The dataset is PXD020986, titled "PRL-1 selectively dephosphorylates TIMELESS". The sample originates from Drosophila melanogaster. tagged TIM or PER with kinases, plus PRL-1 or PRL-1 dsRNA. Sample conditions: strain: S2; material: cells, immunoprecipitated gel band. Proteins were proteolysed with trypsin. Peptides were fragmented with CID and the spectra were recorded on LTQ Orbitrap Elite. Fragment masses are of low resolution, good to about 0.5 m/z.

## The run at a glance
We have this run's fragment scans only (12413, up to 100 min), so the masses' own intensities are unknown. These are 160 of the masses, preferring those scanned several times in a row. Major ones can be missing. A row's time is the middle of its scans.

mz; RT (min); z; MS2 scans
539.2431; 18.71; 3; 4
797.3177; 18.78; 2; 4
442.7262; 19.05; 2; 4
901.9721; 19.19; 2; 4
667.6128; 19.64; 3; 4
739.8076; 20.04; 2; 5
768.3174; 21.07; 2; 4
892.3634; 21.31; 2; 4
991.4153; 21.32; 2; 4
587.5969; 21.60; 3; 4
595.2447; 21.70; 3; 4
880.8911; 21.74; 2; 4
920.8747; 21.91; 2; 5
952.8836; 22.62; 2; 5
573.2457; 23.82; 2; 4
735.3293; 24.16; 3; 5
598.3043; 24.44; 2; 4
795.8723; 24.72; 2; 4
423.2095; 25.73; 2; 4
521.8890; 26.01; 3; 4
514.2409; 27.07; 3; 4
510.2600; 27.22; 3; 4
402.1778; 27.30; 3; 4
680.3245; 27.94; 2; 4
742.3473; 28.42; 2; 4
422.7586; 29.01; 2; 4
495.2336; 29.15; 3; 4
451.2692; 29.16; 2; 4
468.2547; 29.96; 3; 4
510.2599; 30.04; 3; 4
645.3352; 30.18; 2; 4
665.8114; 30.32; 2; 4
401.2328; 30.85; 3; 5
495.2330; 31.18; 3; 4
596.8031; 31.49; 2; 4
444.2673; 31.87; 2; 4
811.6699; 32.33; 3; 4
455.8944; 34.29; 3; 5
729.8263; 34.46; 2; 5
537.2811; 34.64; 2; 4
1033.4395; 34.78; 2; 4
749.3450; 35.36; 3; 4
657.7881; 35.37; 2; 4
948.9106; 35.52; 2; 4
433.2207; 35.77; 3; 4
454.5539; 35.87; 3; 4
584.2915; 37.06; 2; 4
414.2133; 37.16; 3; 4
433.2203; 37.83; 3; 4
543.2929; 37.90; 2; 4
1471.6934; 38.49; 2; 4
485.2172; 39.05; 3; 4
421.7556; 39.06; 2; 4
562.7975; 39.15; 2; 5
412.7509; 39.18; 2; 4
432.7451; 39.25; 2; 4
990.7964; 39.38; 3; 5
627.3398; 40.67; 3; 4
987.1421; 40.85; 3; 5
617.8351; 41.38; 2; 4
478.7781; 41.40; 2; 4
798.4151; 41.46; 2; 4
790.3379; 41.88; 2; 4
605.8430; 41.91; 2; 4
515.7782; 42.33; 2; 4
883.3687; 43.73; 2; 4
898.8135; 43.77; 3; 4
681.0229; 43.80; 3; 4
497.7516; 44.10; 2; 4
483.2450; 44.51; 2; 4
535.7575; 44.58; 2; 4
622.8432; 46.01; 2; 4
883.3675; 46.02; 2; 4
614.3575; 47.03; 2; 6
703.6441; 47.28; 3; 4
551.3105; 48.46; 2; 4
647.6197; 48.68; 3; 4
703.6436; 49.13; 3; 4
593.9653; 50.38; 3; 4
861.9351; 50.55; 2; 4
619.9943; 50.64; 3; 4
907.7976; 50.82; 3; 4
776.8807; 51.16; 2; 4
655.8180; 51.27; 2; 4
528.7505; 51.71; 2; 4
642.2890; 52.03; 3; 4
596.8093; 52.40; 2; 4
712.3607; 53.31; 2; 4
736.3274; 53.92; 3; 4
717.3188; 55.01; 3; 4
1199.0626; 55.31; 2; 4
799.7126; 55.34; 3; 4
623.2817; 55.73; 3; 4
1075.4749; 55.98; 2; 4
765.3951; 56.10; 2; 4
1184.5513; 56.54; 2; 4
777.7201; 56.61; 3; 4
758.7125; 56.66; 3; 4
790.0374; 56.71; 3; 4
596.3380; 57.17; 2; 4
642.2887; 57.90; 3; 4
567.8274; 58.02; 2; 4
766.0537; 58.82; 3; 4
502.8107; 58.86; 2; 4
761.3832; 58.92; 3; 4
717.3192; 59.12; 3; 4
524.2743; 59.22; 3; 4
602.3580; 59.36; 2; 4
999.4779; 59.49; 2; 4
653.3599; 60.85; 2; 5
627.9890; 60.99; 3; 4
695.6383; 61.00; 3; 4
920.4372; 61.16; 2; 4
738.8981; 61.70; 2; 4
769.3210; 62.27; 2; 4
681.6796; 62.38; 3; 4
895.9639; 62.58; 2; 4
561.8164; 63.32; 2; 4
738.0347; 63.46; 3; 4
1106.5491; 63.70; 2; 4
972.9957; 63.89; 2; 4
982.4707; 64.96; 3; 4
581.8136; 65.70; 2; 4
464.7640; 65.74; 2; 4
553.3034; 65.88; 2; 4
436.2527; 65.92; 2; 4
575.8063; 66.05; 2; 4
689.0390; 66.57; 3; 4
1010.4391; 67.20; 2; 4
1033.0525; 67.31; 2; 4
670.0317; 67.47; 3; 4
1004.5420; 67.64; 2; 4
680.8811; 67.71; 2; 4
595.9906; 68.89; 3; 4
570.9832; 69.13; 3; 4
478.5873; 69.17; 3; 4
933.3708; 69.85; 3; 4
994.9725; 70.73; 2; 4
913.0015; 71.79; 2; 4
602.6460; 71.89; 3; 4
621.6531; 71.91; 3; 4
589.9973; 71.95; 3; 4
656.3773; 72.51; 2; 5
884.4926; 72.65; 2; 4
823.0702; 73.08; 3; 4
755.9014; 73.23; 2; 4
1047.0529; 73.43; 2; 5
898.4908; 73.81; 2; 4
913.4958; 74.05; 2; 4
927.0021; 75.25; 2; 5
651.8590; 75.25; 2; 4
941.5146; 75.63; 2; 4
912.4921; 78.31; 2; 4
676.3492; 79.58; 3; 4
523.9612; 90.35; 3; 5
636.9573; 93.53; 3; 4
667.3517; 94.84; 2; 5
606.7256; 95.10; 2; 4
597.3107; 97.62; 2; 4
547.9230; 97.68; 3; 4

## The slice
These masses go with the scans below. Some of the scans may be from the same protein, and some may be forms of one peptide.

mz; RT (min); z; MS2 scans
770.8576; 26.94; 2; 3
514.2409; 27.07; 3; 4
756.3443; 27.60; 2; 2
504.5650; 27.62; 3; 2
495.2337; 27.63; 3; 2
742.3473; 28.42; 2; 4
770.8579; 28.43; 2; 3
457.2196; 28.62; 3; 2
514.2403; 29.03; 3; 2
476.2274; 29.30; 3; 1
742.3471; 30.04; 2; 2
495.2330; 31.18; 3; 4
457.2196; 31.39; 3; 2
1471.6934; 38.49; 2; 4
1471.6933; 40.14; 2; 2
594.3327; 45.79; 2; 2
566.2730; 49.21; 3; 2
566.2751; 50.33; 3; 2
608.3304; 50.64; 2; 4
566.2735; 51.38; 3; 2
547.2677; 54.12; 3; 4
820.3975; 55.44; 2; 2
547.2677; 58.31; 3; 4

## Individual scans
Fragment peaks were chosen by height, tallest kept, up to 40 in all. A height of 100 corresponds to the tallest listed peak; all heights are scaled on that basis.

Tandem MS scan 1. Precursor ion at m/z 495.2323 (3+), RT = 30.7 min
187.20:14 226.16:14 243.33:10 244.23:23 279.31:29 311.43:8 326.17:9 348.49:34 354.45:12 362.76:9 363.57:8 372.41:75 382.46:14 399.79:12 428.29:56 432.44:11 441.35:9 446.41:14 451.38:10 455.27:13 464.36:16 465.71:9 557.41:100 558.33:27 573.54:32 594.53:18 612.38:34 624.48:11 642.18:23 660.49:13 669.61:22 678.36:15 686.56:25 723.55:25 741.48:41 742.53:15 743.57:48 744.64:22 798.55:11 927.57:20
Assignments:
244.23,y2 +PK
372.41,y3 +K
557.41,y5 +AN
279.31,y5++
686.56,y6 +E
743.57,y7 +G
573.54,y10++ +SWE
642.18,y11++ +H
612.38,b6
741.48,b7 +E
798.55,b8 +G
399.79,b8++
927.57,b9 +E
464.36,b9++
669.61,b13++
455.27,b9-H2O++
660.49,b13-H2O++
558.33,y5 isotope
742.53,b7 isotope
744.64,y7 isotope
Match: GGSHSWEGEANKPK
Confidence: confident
Protein: Period circadian protein (per, P07663)

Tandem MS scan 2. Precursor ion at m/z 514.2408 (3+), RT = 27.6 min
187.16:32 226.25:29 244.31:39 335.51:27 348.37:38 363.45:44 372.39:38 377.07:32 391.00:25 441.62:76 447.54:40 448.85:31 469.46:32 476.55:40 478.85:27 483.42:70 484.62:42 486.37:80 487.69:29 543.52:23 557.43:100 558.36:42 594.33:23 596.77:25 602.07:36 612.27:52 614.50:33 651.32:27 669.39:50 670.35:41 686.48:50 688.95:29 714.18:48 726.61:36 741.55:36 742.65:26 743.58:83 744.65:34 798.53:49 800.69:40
Assignments:
244.31,y2 +PK
372.39,y3 +K
486.37,y4 +N
557.43,y5 +A
686.48,y6 +E
743.58,y7 +G
602.07,y10++ +SWE[+57.0215]
447.54,y11+++ +H
714.18,y12++ +S
476.55,y12+++
612.27,b6
226.25,y2-H2O
594.33,b6-H2O
391.00,b7-H2O++
688.95,b13-H2O++
744.65,y7 isotope
Match: GGSHSWE[+57.0215]GEANKPK
Confidence: tentative
Close rivals: GGSHSWEGE[+57.0215]ANKPK (doubtful); GGSH[+57.0215]SWEGEANKPK (doubtful)
Protein: Period circadian protein (per, P07663), if the peptide is right

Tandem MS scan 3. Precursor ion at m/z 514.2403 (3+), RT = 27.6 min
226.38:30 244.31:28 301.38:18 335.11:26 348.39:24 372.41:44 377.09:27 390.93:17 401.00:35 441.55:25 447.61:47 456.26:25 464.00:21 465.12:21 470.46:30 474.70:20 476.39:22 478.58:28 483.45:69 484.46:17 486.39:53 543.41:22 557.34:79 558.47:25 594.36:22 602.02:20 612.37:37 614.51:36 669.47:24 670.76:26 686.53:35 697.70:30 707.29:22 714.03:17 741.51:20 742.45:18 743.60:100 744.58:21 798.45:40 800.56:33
Assignments:
244.31,y2 +PK
372.41,y3 +K
486.39,y4 +N
557.34,y5 +A
686.53,y6 +E
743.60,y7 +G
602.02,y10++ +SWE[+57.0215]
670.76,y11++ +H
447.61,y11+++
714.03,y12++ +S
612.37,b6
798.45,b7 +E[+57.0215]
669.47,y6-NH3
594.36,b6-H2O
390.93,b7-H2O++
744.58,y7 isotope
Match: GGSHSWE[+57.0215]GEANKPK
Confidence: doubtful
Close rivals: GGSHSWEGE[+57.0215]ANKPK (doubtful); GGSHSWEGEANK[+57.0215]PK (doubtful)
Protein: Period circadian protein (per, P07663), if the peptide is right

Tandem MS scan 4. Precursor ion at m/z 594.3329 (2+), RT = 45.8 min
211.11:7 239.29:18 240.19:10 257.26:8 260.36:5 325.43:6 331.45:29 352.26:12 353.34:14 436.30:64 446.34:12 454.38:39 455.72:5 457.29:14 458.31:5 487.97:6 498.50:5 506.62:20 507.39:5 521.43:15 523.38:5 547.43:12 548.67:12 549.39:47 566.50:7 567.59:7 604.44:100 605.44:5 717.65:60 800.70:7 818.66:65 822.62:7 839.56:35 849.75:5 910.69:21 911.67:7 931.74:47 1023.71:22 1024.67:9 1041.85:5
Assignments:
260.36,y2 +IK
331.45,y3 +A
446.34,y4 +D
547.43,y5 +T
604.44,y6 +G
717.65,y7 +L
818.66,y8 +T
931.74,y9 +L
257.26,b2 +QQ
800.70,y8-H2O
521.43,y10-H2O++
239.29,b2-H2O
352.26,b3-H2O
353.34,b3-NH3
454.38,b4-NH3
566.50,b5-H2O
567.59,b5-NH3
839.56,b8-H2O
910.69,b9-H2O
1023.71,b10-H2O
605.44,y6 isotope
Match: QQLTLGTDAIK
Confidence: confident
Protein: Period circadian protein (per, P07663)

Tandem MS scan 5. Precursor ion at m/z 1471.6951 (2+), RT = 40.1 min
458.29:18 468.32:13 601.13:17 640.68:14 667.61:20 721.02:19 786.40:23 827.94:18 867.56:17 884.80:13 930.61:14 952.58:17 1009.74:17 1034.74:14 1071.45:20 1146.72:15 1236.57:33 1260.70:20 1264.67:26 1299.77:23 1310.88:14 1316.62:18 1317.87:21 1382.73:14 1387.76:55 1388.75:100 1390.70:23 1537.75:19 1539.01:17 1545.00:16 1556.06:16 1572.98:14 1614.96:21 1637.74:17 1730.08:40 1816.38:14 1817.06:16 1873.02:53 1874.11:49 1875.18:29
Assignments:
458.29,y4
786.40,y8
1316.62,y16
1387.76,y17 +A
1614.96,y20 +AGV
1873.02,y24
1236.57,y32++
1264.67,y33++ +G
1556.06,b22
1071.45,y12-NH3
1034.74,y27-H2O++
1310.88,b19-H2O
1537.75,b22-H2O
1874.11,y24 isotope
Match: GAAGSAGGAVGTGGVGSGGAGVAGGGGSGTGVAGTPEGR
Confidence: tentative
Protein: Period circadian protein (per, P07663), if the peptide is right

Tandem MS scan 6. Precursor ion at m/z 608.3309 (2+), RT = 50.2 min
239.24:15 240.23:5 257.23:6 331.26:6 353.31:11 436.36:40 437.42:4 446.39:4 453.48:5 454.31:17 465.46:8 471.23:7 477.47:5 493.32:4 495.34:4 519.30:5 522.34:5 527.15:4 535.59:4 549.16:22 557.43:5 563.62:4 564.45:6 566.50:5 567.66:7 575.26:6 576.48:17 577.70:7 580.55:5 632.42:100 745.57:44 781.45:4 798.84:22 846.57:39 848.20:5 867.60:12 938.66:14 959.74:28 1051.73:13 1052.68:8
Relative to scan 4, the neutral mass is about 28.00 Da heavier. Recurring here: that scan's b2, y3 and y4. Shifted by that mass: that scan's y5 to 575.26, y6 to 632.42, y7 to 745.57, y8 to 846.57, y9 to 959.74.
Assignments:
331.26,y3 +AIK
446.39,y4 +D
575.26,y5 +T[+27.9949]
632.42,y6 +G
745.57,y7 +L
846.57,y8 +T
959.74,y9 +L
257.23,b2 +QQ
471.23,b4 +LT
557.43,y5-H2O
239.24,b2-H2O
353.31,b3-NH3
453.48,b4-H2O
454.31,b4-NH3
566.50,b5-H2O
867.60,b8-H2O
938.66,b9-H2O
1051.73,b10-H2O
Match: QQLTLGT[+27.9949]DAIK
Confidence: fairly confident
Protein: Period circadian protein (per, P07663)

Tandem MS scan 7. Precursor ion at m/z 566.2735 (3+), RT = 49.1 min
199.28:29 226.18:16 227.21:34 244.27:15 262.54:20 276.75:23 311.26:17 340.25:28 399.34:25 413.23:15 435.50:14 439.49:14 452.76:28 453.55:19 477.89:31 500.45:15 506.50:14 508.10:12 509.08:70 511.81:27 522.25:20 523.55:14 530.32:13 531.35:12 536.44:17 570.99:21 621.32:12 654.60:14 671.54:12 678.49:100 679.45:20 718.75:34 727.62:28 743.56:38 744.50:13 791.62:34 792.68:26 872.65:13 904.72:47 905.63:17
Assignments:
244.27,y2 +PK
743.56,y7
276.75,b5++
413.23,b7++ +SW
477.89,b8++ +E
506.50,b9++ +G
570.99,b10++ +E
727.62,b13++ +ANK
226.18,y2-H2O
340.25,b4-H2O
621.32,b6-H2O
744.50,y7 isotope
Match: RGGSH[+57.0215]SWEGEANKPK
Confidence: doubtful
Close rivals: [+57.0215]-RGGSHSWEGEANKPK (doubtful)
Protein: Period circadian protein (per, P07663), if the peptide is right

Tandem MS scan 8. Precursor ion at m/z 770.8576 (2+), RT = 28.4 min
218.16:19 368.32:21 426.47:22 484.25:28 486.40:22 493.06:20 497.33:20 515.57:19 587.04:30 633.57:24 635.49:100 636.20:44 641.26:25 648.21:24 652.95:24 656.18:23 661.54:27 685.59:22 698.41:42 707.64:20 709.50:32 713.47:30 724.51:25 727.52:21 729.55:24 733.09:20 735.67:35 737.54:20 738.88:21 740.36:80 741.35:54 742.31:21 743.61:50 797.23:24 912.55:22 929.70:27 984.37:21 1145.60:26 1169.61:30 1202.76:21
Assignments:
486.40,y4
743.61,y7 +GEA
929.70,y8 +E[+57.0215]
1202.76,y10 +SW
426.47,b5
984.37,b9
493.06,b9++
1169.61,b11 +AN
912.55,y8-NH3
Match: GGSHSWE[+57.0215]GEANKPK
Confidence: tentative
Close rivals: GGSHSWEGE[+57.0215]ANKPK (doubtful); GGSH[+57.0215]SWEGEANKPK (doubtful)
Protein: Period circadian protein (per, P07663), if the peptide is right

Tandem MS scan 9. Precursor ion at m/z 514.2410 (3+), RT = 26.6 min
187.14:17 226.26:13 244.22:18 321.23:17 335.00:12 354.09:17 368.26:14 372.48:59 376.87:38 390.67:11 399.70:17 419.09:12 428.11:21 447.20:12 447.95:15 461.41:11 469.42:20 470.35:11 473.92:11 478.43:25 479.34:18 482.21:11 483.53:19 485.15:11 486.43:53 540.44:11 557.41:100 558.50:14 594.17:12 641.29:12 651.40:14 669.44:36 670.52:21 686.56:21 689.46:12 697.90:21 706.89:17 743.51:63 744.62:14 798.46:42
Assignments:
244.22,y2 +PK
486.43,y4 +NK
557.41,y5 +A
686.56,y6 +E
743.51,y7 +G
798.46,b7
399.70,b7++
697.90,b13++
226.26,y2-H2O
469.42,y4-NH3
540.44,y5-NH3
669.44,y6-NH3
321.23,b4-H2O
372.48,y7++ or y3
744.62,y7 isotope
Match: GGSHSWE[+57.0215]GEANKPK
Confidence: tentative
Close rivals: GGSH[+57.0215]SWEGEANKPK (doubtful); [+57.0215]-GGSHSWEGEANKPK (doubtful)
Protein: Period circadian protein (per, P07663), if the peptide is right

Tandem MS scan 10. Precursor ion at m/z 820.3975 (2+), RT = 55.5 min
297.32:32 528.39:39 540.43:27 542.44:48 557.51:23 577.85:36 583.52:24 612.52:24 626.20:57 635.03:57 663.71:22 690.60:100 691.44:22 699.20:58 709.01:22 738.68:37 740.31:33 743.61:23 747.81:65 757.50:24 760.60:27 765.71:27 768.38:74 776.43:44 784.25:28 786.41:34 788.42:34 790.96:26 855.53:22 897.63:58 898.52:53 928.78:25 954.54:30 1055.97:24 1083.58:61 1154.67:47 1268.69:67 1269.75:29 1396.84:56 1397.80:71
Compared with scan 1, the neutral mass is about 156.11 Da heavier. The peaks in common include scan 1's y5 and y7. Moved by the same mass, divided by the ion's charge: that scan's b6 to 768.38 (b7 here), b7 to 897.63 (b8 here), b8 to 954.54 (b9 here), b9 to 1083.58 (b10 here), b9++ to 542.44 (b10++ here).
Assignments:
557.51,y5
743.61,y7 +GE
768.38,b7
897.63,b8 +E
954.54,b9 +G
1083.58,b10 +E
542.44,b10++
1154.67,b11 +A
577.85,b11++
1268.69,b12 +N
635.03,b12++
1396.84,b13 +K
699.20,b13++
540.43,y5-NH3
855.53,y8-NH3
1269.75,b12 isotope
Match: RGGSHSWEGEANKPK
Confidence: confident
Protein: Period circadian protein (per, P07663)

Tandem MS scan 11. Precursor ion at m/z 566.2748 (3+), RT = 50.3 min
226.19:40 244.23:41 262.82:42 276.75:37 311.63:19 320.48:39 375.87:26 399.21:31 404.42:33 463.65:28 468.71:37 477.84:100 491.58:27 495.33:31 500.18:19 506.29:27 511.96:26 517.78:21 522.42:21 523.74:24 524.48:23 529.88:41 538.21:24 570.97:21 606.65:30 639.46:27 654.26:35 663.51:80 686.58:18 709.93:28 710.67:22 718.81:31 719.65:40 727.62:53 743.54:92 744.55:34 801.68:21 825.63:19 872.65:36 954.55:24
Assignments:
244.23,y2 +PK
686.58,y6
743.54,y7 +G
872.65,y8 +E
529.88,y9++ +W
276.75,b5++
639.46,b6 +S
320.48,b6++
825.63,b7 +W
954.55,b8 +E
477.84,b8++
506.29,b9++ +G
570.97,b10++ +E
606.65,b11++ +A
663.51,b12++ +N
727.62,b13++ +K
517.78,b14+++ +P
226.19,y2-H2O
524.48,a5
744.55,y7 isotope
Match: [+57.0215]-RGGSHSWEGEANKPK
Confidence: doubtful
Close rivals: RGGSH[+57.0215]SWEGEANKPK (doubtful)
Protein: Period circadian protein (per, P07663), if the peptide is right

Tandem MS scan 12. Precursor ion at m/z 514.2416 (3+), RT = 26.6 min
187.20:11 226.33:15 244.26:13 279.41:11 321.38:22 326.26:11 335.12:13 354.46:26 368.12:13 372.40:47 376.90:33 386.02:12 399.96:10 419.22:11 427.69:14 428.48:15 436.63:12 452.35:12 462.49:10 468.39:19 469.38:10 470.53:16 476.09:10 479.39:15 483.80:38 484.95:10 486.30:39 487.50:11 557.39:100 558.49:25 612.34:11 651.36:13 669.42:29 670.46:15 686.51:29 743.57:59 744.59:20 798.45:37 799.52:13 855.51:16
Assignments:
244.26,y2 +PK
372.40,y3 +K
486.30,y4 +N
557.39,y5 +A
279.41,y5++
686.51,y6 +E
743.57,y7 +G
669.42,b6
798.45,b7 +E
399.96,b7++
428.48,b8++ +G
468.39,y4-H2O
651.36,b6-H2O
483.80,b9-H2O++
855.51,b8 or y8-NH3
558.49,y5 isotope
744.59,y7 isotope
799.52,b7 isotope
Match: GGSH[+57.0215]SWEGEANKPK
Confidence: tentative
Close rivals: GGSHSWE[+57.0215]GEANKPK (doubtful); [+57.0215]-GGSHSWEGEANKPK (doubtful)
Protein: Period circadian protein (per, P07663), if the peptide is right

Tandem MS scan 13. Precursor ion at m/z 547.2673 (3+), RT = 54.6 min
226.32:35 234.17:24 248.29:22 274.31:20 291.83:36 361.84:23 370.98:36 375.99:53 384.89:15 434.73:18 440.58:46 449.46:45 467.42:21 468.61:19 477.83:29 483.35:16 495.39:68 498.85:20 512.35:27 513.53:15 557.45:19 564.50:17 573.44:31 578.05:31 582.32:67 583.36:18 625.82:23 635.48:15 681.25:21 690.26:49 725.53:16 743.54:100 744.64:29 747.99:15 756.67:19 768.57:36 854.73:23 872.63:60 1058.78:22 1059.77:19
The same neutral mass as scan 10, at another charge. The peaks in common include scan 10's b7, b11++, y5 and y7.
Assignments:
557.45,y5
743.54,y7 +GE
872.63,y8 +E
1058.78,y9 +W
573.44,y10++ +S
495.39,b5
248.29,b5++
582.32,b6 +S
768.57,b7 +W
384.89,b7++
449.46,b8++ +E
477.83,b9++ +G
578.05,b11++ +EA
498.85,b14+++ +NKP
226.32,y2-H2O
725.53,y7-H2O
375.99,b7-H2O++
440.58,b8-H2O++
625.82,b12-H2O++
467.42,a5
291.83,b6++ or y8+++
564.50,b6-H2O or y10-H2O++
583.36,b6 isotope
744.64,y7 isotope
Match: RGGSHSWEGEANKPK
Confidence: confident
Protein: Period circadian protein (per, P07663)

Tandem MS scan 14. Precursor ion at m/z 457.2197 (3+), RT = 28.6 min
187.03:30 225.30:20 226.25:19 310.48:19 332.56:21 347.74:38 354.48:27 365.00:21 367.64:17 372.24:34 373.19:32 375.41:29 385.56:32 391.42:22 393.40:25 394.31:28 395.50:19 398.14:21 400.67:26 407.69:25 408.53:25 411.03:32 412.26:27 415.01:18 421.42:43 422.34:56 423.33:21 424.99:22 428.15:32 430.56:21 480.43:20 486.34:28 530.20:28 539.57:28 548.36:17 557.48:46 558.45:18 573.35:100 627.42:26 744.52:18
Compared with scan 1, the neutral mass is about 114.04 Da lighter. The peaks in common include that scan's y5 and y10++. Moved by the same mass: that scan's b7 to 627.42 (b5 here).
Assignments:
486.34,y4
557.48,y5 +A
530.20,y9++
573.35,y10++ +S
225.30,b2 +SH
627.42,b5 +SWE
372.24,y3 or y7++
558.45,y5 isotope
Match: SHSWEGEANKPK
Confidence: confident
Protein: Period circadian protein (per, P07663)

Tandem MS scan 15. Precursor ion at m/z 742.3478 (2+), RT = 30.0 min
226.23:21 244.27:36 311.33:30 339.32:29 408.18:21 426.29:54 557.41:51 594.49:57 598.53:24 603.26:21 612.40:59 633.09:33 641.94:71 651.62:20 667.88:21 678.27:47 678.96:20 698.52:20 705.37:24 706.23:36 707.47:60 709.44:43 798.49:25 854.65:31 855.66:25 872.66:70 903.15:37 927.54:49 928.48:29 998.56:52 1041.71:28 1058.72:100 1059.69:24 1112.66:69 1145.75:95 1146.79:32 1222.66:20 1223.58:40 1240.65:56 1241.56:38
Same neutral mass as scan 1, in a different charge state. Recurring here: that scan's b6, b8, b9, y2, y5 and y11++.
Assignments:
244.27,y2 +PK
557.41,y5 +ANK
872.66,y8 +EGE
1058.72,y9 +W
1145.75,y10 +S
641.94,y11++ +H
339.32,b4
426.29,b5 +S
612.40,b6 +W
798.49,b8 +EG
927.54,b9 +E
998.56,b10 +A
1112.66,b11 +N
1240.65,b12 +K
226.23,y2-H2O
1041.71,y9-NH3
408.18,b5-H2O
594.49,b6-H2O
1222.66,b12-H2O
311.33,a4
928.48,b9 isotope
1059.69,y9 isotope
1146.79,y10 isotope
1241.56,b12 isotope
Match: GGSHSWEGEANKPK
Confidence: confident
Protein: Period circadian protein (per, P07663)

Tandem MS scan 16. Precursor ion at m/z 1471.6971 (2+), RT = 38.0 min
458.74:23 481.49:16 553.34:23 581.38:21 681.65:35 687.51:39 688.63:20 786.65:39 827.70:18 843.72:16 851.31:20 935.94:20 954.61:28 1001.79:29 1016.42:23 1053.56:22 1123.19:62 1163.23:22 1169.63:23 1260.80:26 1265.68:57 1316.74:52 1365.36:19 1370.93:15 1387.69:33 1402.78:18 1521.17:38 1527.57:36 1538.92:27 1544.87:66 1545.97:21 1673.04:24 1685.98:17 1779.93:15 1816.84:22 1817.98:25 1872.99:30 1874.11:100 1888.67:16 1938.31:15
Assignments:
687.51,y7
786.65,y8 +V
843.72,y9 +G
1001.79,y11 +GT
1316.74,y16
1387.69,y17 +A
1872.99,y24
827.70,y21-H2O++
1163.23,y30-H2O++
681.65,b10-H2O
1779.93,b26-H2O
688.63,y7 isotope
Match: GAAGSAGGAVGTGGVGSGGAGVAGGGGSGTGVAGTPEGR
Confidence: tentative
Protein: Period circadian protein (per, P07663), if the peptide is right

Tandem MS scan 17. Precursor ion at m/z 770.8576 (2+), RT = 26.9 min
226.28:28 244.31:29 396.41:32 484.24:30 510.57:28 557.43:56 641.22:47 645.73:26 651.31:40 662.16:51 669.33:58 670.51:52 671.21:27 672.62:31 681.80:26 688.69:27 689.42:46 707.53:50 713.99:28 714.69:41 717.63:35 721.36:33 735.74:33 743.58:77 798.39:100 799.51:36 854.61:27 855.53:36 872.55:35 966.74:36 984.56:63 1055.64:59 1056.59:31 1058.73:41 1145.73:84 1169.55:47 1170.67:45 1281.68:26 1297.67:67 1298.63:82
Relative to scan 15, the neutral mass is about 57.02 Da heavier. Recurring here: scan 15's y2, y5, y8, y9 and y10. Shifted by that mass: scan 15's b4 to 396.41, b6 to 669.33, b8 to 855.53, b9 to 984.56, b10 to 1055.64.
Assignments:
244.31,y2 +PK
557.43,y5 +ANK
743.58,y7 +GE
872.55,y8 +E
1058.73,y9 +W
1145.73,y10 +S
713.99,y12++ +SH[+57.0215]
396.41,b4
669.33,b6 +SW
798.39,b7 +E
855.53,b8 +G
984.56,b9 +E
1055.64,b10 +A
1169.55,b11 +N
1297.67,b12 +K
226.28,y2-H2O
854.61,y8-H2O
651.31,b6-H2O
799.51,b7 isotope
1056.59,b10 isotope
Match: GGSH[+57.0215]SWEGEANKPK
Confidence: leaning
Close rivals: [+57.0215]-GGSHSWEGEANKPK (doubtful)
Protein: Period circadian protein (per, P07663)

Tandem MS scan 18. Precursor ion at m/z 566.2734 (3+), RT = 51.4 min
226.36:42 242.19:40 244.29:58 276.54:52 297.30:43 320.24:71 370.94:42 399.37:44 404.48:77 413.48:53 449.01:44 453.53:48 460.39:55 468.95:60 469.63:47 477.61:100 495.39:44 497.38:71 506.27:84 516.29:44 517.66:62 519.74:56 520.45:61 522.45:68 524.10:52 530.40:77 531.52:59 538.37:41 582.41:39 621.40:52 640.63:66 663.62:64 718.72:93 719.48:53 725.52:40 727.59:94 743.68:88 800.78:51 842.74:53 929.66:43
Assignments: nothing assigned
Match: no confident match

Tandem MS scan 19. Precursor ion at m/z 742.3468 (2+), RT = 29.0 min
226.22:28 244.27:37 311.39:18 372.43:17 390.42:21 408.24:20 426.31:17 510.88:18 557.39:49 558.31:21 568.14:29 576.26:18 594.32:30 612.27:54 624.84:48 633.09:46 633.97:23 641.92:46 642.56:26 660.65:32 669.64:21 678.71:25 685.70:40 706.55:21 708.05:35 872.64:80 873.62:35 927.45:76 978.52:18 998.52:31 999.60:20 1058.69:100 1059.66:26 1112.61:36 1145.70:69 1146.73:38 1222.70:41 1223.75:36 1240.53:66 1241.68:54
Same precursor as scan 15. Shared peaks include that scan's b11, b12, y2, y5, y8, y9, y10 and y11++.
Assignments:
244.27,y2 +PK
372.43,y3 +K
557.39,y5 +AN
872.64,y8 +EGE
1058.69,y9 +W
1145.70,y10 +S
641.92,y11++ +H
685.70,y12++ +S
426.31,b5
612.27,b6 +W
927.45,b9 +EGE
998.52,b10 +A
1112.61,b11 +N
1240.53,b12 +K
226.22,y2-H2O
408.24,b5-H2O
594.32,b6-H2O
1222.70,b12-H2O
311.39,a4
669.64,b13++ or y6-NH3
558.31,y5 isotope
873.62,y8 isotope
999.60,b10 isotope
1059.66,y9 isotope
1146.73,y10 isotope
1223.75,b12-H2O isotope
1241.68,b12 isotope
Match: GGSHSWEGEANKPK
Confidence: confident
Protein: Period circadian protein (per, P07663)

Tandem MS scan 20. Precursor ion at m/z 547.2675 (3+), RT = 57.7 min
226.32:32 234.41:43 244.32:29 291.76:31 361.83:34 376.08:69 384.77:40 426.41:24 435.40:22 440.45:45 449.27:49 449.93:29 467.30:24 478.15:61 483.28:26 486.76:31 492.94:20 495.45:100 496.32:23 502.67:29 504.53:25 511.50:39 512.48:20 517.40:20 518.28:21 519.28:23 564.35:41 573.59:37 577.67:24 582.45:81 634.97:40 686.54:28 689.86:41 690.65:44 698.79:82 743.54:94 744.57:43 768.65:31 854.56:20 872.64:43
The same neutral mass as scan 10, in a different charge state, but 2 min later. Recurring here: that scan's b7, b12++ and y7.
Assignments:
244.32,y2 +PK
686.54,y6
743.54,y7 +G
872.64,y8 +E
573.59,y10++ +SW
495.45,b5
582.45,b6 +S
768.65,b7 +W
384.77,b7++
449.27,b8++ +E
478.15,b9++ +G
634.97,b12++ +EAN
226.32,y2-H2O
854.56,y8-H2O
291.76,b6++ or y8+++
496.32,b5 isotope
744.57,y7 isotope
Match: RGGSHSWEGEANKPK
Confidence: confident
Protein: Period circadian protein (per, P07663)

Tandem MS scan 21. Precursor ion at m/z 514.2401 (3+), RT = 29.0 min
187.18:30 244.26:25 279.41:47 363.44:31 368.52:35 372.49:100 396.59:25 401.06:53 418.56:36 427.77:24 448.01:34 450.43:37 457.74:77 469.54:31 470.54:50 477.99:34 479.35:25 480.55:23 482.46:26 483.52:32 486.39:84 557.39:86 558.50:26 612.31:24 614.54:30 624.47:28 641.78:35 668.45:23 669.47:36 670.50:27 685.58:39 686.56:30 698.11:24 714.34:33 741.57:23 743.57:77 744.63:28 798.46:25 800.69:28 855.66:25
Relative to scan 15, the neutral mass is about 57.02 Da heavier. Recurring here: scan 15's y2, y5 and y11++. Moved by the same mass: scan 15's b5 to 483.52, b6 to 669.47.
Assignments:
244.26,y2 +PK
486.39,y4 +NK
557.39,y5 +A
279.41,y5++
743.57,y7 +GE
641.78,y11++
685.58,y12++ +S
714.34,y13++ +G
483.52,b5
669.47,b6 +W
798.46,b7 +E
698.11,b13++
668.45,y6-H2O
372.49,y3 or y7++
855.66,b8 or y8-NH3
558.50,y5 isotope
744.63,y7 isotope
Match: [+57.0215]-GGSHSWEGEANKPK
Confidence: tentative
Close rivals: GGSHSWE[+57.0215]GEANKPK (doubtful); GGSH[+57.0215]SWEGEANKPK (doubtful)
Protein: Period circadian protein (per, P07663), if the peptide is right

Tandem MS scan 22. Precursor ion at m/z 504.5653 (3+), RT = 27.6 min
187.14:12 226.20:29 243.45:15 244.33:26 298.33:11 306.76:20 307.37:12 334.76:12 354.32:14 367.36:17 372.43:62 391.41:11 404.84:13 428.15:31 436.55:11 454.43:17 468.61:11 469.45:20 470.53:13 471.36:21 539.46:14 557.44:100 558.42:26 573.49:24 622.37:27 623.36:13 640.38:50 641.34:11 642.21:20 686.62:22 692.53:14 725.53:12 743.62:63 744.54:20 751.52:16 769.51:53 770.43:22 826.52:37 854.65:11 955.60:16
Compared with scan 15, this peptide measures about 27.99 Da heavier. The peaks in common include scan 15's y2, y5 and y11++. Shifted by that mass: that scan's b4 to 367.36, b5 to 454.43, b6 to 640.38, b8 to 826.52, b9 to 955.60.
Assignments:
244.33,y2 +PK
372.43,y3 +K
557.44,y5 +AN
686.62,y6 +E
743.62,y7 +G
573.49,y10++ +SWE
642.21,y11++ +H
367.36,b4
454.43,b5 +S
640.38,b6 +W
769.51,b7 +E
826.52,b8 +G
955.60,b9 +E
854.65,y8-H2O
622.37,b6-H2O
751.52,b7-H2O
404.84,b8-H2O++
428.15,y8-H2O++ or y11+++
469.45,y4-NH3 or b9-H2O++
558.42,y5 isotope
623.36,b6-H2O isotope
641.34,b6 isotope
744.54,y7 isotope
770.43,b7 isotope
Match: [+27.9949]-GGSHSWEGEANKPK
Confidence: leaning
Close rivals: GGS[+27.9949]HSWEGEANKPK (doubtful)
Protein: Period circadian protein (per, P07663)

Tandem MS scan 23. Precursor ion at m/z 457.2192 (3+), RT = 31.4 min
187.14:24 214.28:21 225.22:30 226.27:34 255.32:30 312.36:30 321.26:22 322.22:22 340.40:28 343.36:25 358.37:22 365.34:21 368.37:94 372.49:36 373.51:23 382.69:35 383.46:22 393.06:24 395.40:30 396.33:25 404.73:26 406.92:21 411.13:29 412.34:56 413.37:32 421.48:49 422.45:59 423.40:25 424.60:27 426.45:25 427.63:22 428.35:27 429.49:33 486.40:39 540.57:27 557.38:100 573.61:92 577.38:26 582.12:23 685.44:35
Same precursor as scan 14, but 3 min later. Shared peaks include that scan's b2, y4, y5 and y10++.
Assignments:
486.40,y4
557.38,y5 +A
573.61,y10++
382.69,y10+++
225.22,b2 +SH
312.36,b3 +S
226.27,y2-H2O
372.49,y3 or y7++
Match: SHSWEGEANKPK
Confidence: confident
Protein: Period circadian protein (per, P07663)

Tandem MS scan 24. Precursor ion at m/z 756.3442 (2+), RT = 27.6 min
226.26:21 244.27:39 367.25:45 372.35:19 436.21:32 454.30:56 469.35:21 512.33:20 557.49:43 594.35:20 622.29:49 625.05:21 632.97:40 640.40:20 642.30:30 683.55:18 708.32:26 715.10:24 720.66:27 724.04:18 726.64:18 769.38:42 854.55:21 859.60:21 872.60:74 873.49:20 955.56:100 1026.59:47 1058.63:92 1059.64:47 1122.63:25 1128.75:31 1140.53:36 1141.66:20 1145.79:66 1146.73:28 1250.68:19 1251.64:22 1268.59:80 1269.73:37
Relative to scan 15, this peptide measures about 27.99 Da heavier. Recurring here: that scan's y2, y5, y8, y9, y10 and y11++. Moved by the same mass: that scan's b4 to 367.25, b5 to 454.30, b6 to 640.40, b9 to 955.56, b10 to 1026.59.
Assignments:
244.27,y2 +PK
372.35,y3 +K
557.49,y5 +AN
872.60,y8 +EGE
1058.63,y9 +W
1145.79,y10 +S
642.30,y11++ +H
367.25,b4
454.30,b5 +S
640.40,b6 +W
769.38,b7 +E
955.56,b9 +GE
1026.59,b10 +A
1140.53,b11 +N
1268.59,b12 +K
683.55,b13++ +P
226.26,y2-H2O
469.35,y4-NH3
854.55,y8-H2O
436.21,b5-H2O
622.29,b6-H2O
1122.63,b11-H2O
1250.68,b12-H2O
1251.64,b12-NH3
873.49,y8 isotope
1059.64,y9 isotope
1141.66,b11 isotope
1146.73,y10 isotope
1269.73,b12 isotope
Match: [+27.9949]-GGSHSWEGEANKPK
Confidence: fairly confident
Protein: Period circadian protein (per, P07663)

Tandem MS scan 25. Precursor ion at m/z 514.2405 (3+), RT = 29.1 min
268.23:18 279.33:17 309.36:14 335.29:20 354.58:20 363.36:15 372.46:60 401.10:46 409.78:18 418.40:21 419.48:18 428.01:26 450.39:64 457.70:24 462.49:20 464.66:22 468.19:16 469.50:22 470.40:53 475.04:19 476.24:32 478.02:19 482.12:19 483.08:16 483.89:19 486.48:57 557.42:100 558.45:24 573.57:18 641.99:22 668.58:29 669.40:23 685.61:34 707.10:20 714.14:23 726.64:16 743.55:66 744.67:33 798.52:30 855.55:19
Relative to scan 19, this peptide measures about 57.02 Da heavier. Recurring here: scan 19's y5, y11++ and y12++.
Assignments:
486.48,y4
557.42,y5 +A
279.33,y5++
743.55,y7 +GE
573.57,y10++ +SWE
641.99,y11++ +H
685.61,y12++ +S
457.70,y12+++
714.14,y13++ +G
335.29,b6++
798.52,b7 +E
483.89,b9-H2O++
372.46,y3 or y7++
855.55,b8 or y8-NH3
558.45,y5 isotope
744.67,y7 isotope
Match: [+57.0215]-GGSHSWEGEANKPK
Confidence: leaning
Close rivals: GGSH[+57.0215]SWEGEANKPK (doubtful)
Protein: Period circadian protein (per, P07663)

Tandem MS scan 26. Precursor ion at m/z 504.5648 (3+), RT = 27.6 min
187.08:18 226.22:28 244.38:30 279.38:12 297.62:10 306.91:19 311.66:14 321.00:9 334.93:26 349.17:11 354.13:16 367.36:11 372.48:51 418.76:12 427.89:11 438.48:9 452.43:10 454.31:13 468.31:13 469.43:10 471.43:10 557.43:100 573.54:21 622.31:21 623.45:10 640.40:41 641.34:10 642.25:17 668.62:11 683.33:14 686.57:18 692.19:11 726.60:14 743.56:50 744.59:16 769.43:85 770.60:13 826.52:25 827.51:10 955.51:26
Same neutral mass as scan 24, at another charge and at about the same time. The peaks in common include scan 24's b5, b6, b7, b9, b13++, y2, y5 and y11++.
Assignments:
244.38,y2 +PK
557.43,y5 +ANK
279.38,y5++
686.57,y6 +E
743.56,y7 +G
573.54,y10++ +SWE
642.25,y11++ +H
367.36,b4
454.31,b5 +S
640.40,b6 +W
321.00,b6++
769.43,b7 +E
826.52,b8 +G
955.51,b9 +E
683.33,b13++
427.89,y8-H2O++
349.17,b4-H2O
622.31,b6-H2O
372.48,y3 or y7++
623.45,b6-H2O isotope
641.34,b6 isotope
744.59,y7 isotope
770.60,b7 isotope
827.51,b8 isotope
Match: [+27.9949]-GGSHSWEGEANKPK
Confidence: leaning
Close rivals: GGS[+27.9949]HSWEGEANKPK (doubtful)
Protein: Period circadian protein (per, P07663)

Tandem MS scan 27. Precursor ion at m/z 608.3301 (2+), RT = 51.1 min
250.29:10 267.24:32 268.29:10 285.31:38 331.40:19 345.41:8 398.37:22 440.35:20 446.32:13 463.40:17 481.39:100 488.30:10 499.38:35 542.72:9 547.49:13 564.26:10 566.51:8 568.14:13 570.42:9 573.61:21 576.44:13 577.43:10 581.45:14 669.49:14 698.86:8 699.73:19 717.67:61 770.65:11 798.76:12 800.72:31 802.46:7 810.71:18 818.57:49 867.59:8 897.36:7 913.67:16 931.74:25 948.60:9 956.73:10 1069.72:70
Compared with scan 4, this peptide measures about 27.99 Da heavier. The peaks in common include that scan's y3, y4, y5, y7, y8 and y9. Shifted by that mass: scan 4's b2 to 285.31.
Assignments:
331.40,y3 +AIK
446.32,y4 +D
547.49,y5 +T
717.67,y7 +LG
818.57,y8 +T
931.74,y9 +L
285.31,b2 +[+27.9949]-QQ
398.37,b3 +L
499.38,b4 +T
669.49,b6 +LG
770.65,b7 +T
956.73,b9 +DA
1069.72,b10 +I
913.67,y9-H2O
267.24,b2-H2O
481.39,b4-H2O
867.59,b8-H2O
Match: [+27.9949]-QQLTLGTDAIK
Confidence: fairly confident
Protein: Period circadian protein (per, P07663)

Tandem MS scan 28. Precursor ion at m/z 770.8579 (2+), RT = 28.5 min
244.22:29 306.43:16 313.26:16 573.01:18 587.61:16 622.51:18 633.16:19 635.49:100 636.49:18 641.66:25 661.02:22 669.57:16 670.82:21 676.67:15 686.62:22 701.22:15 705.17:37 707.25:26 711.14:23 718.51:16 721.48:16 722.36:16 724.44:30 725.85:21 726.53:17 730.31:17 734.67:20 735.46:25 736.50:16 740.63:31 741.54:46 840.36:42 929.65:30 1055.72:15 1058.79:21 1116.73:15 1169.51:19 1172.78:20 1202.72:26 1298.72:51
Assignments:
244.22,y2 +PK
929.65,y8
1202.72,y10 +SW
670.82,y11++ +H
741.54,b7
1055.72,b10 +GE[+57.0215]A
1169.51,b11 +N
726.53,y6-NH3
705.17,y12-H2O++
Match: GGSHSWEGE[+57.0215]ANKPK
Confidence: doubtful
Close rivals: GGSHSWE[+57.0215]GEANKPK (doubtful); GGSH[+57.0215]SWEGEANKPK (doubtful); [+57.0215]-GGSHSWEGEANKPK (doubtful)
Protein: Period circadian protein (per, P07663), if the peptide is right

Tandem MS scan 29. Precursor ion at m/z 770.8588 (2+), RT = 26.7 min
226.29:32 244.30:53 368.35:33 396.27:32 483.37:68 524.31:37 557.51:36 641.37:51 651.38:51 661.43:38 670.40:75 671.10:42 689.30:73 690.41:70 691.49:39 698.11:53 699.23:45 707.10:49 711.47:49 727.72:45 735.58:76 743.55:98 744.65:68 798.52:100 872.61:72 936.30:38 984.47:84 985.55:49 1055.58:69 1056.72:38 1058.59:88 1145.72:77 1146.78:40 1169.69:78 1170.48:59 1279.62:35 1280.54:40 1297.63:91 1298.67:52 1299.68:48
Against scan 15, this peptide measures about 57.02 Da heavier. Shared peaks include that scan's y2, y5, y8, y9 and y10. Shifted by that mass: that scan's b4 to 396.27, b5 to 483.37, b9 to 984.47, b10 to 1055.58, b11 to 1169.69.
Assignments:
244.30,y2 +PK
557.51,y5 +ANK
743.55,y7 +GE
872.61,y8 +E
1058.59,y9 +W
1145.72,y10 +S
396.27,b4
483.37,b5 +S
798.52,b7 +WE
984.47,b9 +GE
1055.58,b10 +A
1169.69,b11 +N
1297.63,b12 +K
698.11,b13++ +P
226.29,y2-H2O
651.38,b6-H2O
368.35,a4
985.55,b9 isotope
1056.72,b10 isotope
1146.78,y10 isotope
1298.67,b12 isotope
Match: [+57.0215]-GGSHSWEGEANKPK
Confidence: tentative
Close rivals: GGSH[+57.0215]SWEGEANKPK (doubtful)
Protein: Period circadian protein (per, P07663), if the peptide is right

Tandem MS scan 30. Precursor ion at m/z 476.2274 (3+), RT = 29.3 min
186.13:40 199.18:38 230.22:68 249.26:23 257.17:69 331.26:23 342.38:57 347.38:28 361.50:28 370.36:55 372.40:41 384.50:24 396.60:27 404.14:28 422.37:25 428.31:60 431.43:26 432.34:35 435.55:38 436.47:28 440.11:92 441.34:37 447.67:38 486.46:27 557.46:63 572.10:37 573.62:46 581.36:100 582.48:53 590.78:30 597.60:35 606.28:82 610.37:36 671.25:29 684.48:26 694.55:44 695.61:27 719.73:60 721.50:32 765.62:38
Relative to scan 1, the neutral mass is about 57.01 Da lighter. The peaks in common include that scan's y5 and y10++. Moved by the same mass, divided by the ion's charge: scan 1's b7 to 684.48 (b6 here), b9++ to 435.55 (b8++ here).
Assignments:
486.46,y4
557.46,y5 +A
573.62,y10++
684.48,b6
435.55,b8++ +GE
372.40,y3 or y7++
Match: GSHSWEGEANKPK
Confidence: fairly confident
Protein: Period circadian protein (per, P07663)

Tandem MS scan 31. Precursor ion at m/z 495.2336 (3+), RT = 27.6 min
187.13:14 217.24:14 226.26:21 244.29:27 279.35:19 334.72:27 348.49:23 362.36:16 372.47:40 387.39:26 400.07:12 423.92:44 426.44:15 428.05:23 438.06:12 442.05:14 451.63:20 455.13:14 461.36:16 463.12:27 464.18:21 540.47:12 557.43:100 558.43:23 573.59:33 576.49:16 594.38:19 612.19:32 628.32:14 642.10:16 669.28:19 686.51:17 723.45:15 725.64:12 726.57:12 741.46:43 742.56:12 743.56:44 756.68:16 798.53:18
Same neutral mass as scan 19, in a different charge state. The peaks in common include that scan's b5, y2, y5 and y11++.
Assignments:
244.29,y2 +PK
557.43,y5 +ANK
279.35,y5++
686.51,y6 +E
743.56,y7 +G
573.59,y10++ +SWE
642.10,y11++ +H
426.44,b5
741.46,b7 +WE
798.53,b8 +G
400.07,b8++
226.26,y2-H2O
540.47,y5-NH3
594.38,b6-H2O
723.45,b7-H2O
362.36,b7-H2O++
372.47,y3 or y7++
612.19,b12-H2O++ or b6
558.43,y5 isotope
742.56,b7 isotope
Match: GGSHSWEGEANKPK
Confidence: confident
Protein: Period circadian protein (per, P07663)

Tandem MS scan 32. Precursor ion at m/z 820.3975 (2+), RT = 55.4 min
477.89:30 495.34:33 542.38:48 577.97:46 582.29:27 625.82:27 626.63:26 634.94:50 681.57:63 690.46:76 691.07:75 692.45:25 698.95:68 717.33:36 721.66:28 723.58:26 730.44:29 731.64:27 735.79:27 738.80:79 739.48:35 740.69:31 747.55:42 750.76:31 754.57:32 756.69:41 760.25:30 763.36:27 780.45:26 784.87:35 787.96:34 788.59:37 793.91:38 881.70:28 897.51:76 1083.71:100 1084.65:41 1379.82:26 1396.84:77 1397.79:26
Same precursor as scan 10 and at about the same time. Recurring here: scan 10's b8, b10, b10++, b11++, b12++, b13 and b13++.
Assignments:
495.34,b5
582.29,b6 +S
897.51,b8 +WE
477.89,b9++ +G
1083.71,b10 +E
542.38,b10++
577.97,b11++ +A
634.94,b12++ +N
1396.84,b13 +K
698.95,b13++
747.55,b14++ +P
1379.82,b13-NH3
1084.65,b10 isotope
1397.79,b13 isotope
Match: RGGSHSWEGEANKPK
Confidence: fairly confident
Protein: Period circadian protein (per, P07663)

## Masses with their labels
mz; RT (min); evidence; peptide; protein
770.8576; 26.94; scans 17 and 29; GGSH[+57.0215]SWEGEANKPK (site uncertain); per
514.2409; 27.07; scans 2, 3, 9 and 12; GGSHSWE[+57.0215]GEANKPK (only a guess); per, if the peptide is right
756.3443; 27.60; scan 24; [+27.9949]-GGSHSWEGEANKPK; per
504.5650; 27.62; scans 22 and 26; [+27.9949]-GGSHSWEGEANKPK (site uncertain); per
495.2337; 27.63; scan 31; GGSHSWEGEANKPK; per
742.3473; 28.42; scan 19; GGSHSWEGEANKPK; per
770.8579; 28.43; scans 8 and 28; GGSHSWE[+57.0215]GEANKPK (only a guess); per, if the peptide is right
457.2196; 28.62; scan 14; SHSWEGEANKPK; per
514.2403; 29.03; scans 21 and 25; [+57.0215]-GGSHSWEGEANKPK (site uncertain); per
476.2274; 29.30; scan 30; GSHSWEGEANKPK; per
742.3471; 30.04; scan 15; GGSHSWEGEANKPK; per
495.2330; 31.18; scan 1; GGSHSWEGEANKPK; per
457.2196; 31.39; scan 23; SHSWEGEANKPK; per
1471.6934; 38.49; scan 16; GAAGSAGGAVGTGGVGSGGAGVAGGGGSGTGVAGTPEGR (uncertain); per, if the peptide is right
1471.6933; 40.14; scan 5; GAAGSAGGAVGTGGVGSGGAGVAGGGGSGTGVAGTPEGR (uncertain); per, if the peptide is right
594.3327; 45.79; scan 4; QQLTLGTDAIK; per
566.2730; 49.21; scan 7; RGGSH[+57.0215]SWEGEANKPK (only a guess); per, if the peptide is right
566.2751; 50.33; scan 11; [+57.0215]-RGGSHSWEGEANKPK (only a guess); per, if the peptide is right
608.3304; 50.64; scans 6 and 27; QQLTLGT[+27.9949]DAIK; per
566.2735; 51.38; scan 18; unknown; -
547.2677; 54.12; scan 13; RGGSHSWEGEANKPK; per
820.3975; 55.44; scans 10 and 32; RGGSHSWEGEANKPK; per
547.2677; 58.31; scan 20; RGGSHSWEGEANKPK; per

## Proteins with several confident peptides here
- Scans 1, 4, 6, 10, 13, 14, 15, 17, 19, 20, 22, 23, 24, 25, 26, 27, 30, 31 and 32: 5 peptides of Period circadian protein (per, P07663). These scans cover residues 823-848 of its 1224 residues. Scans 2, 3, 5, 7, 8, 9, 11, 12, 16, 21, 28 and 29 may belong here too.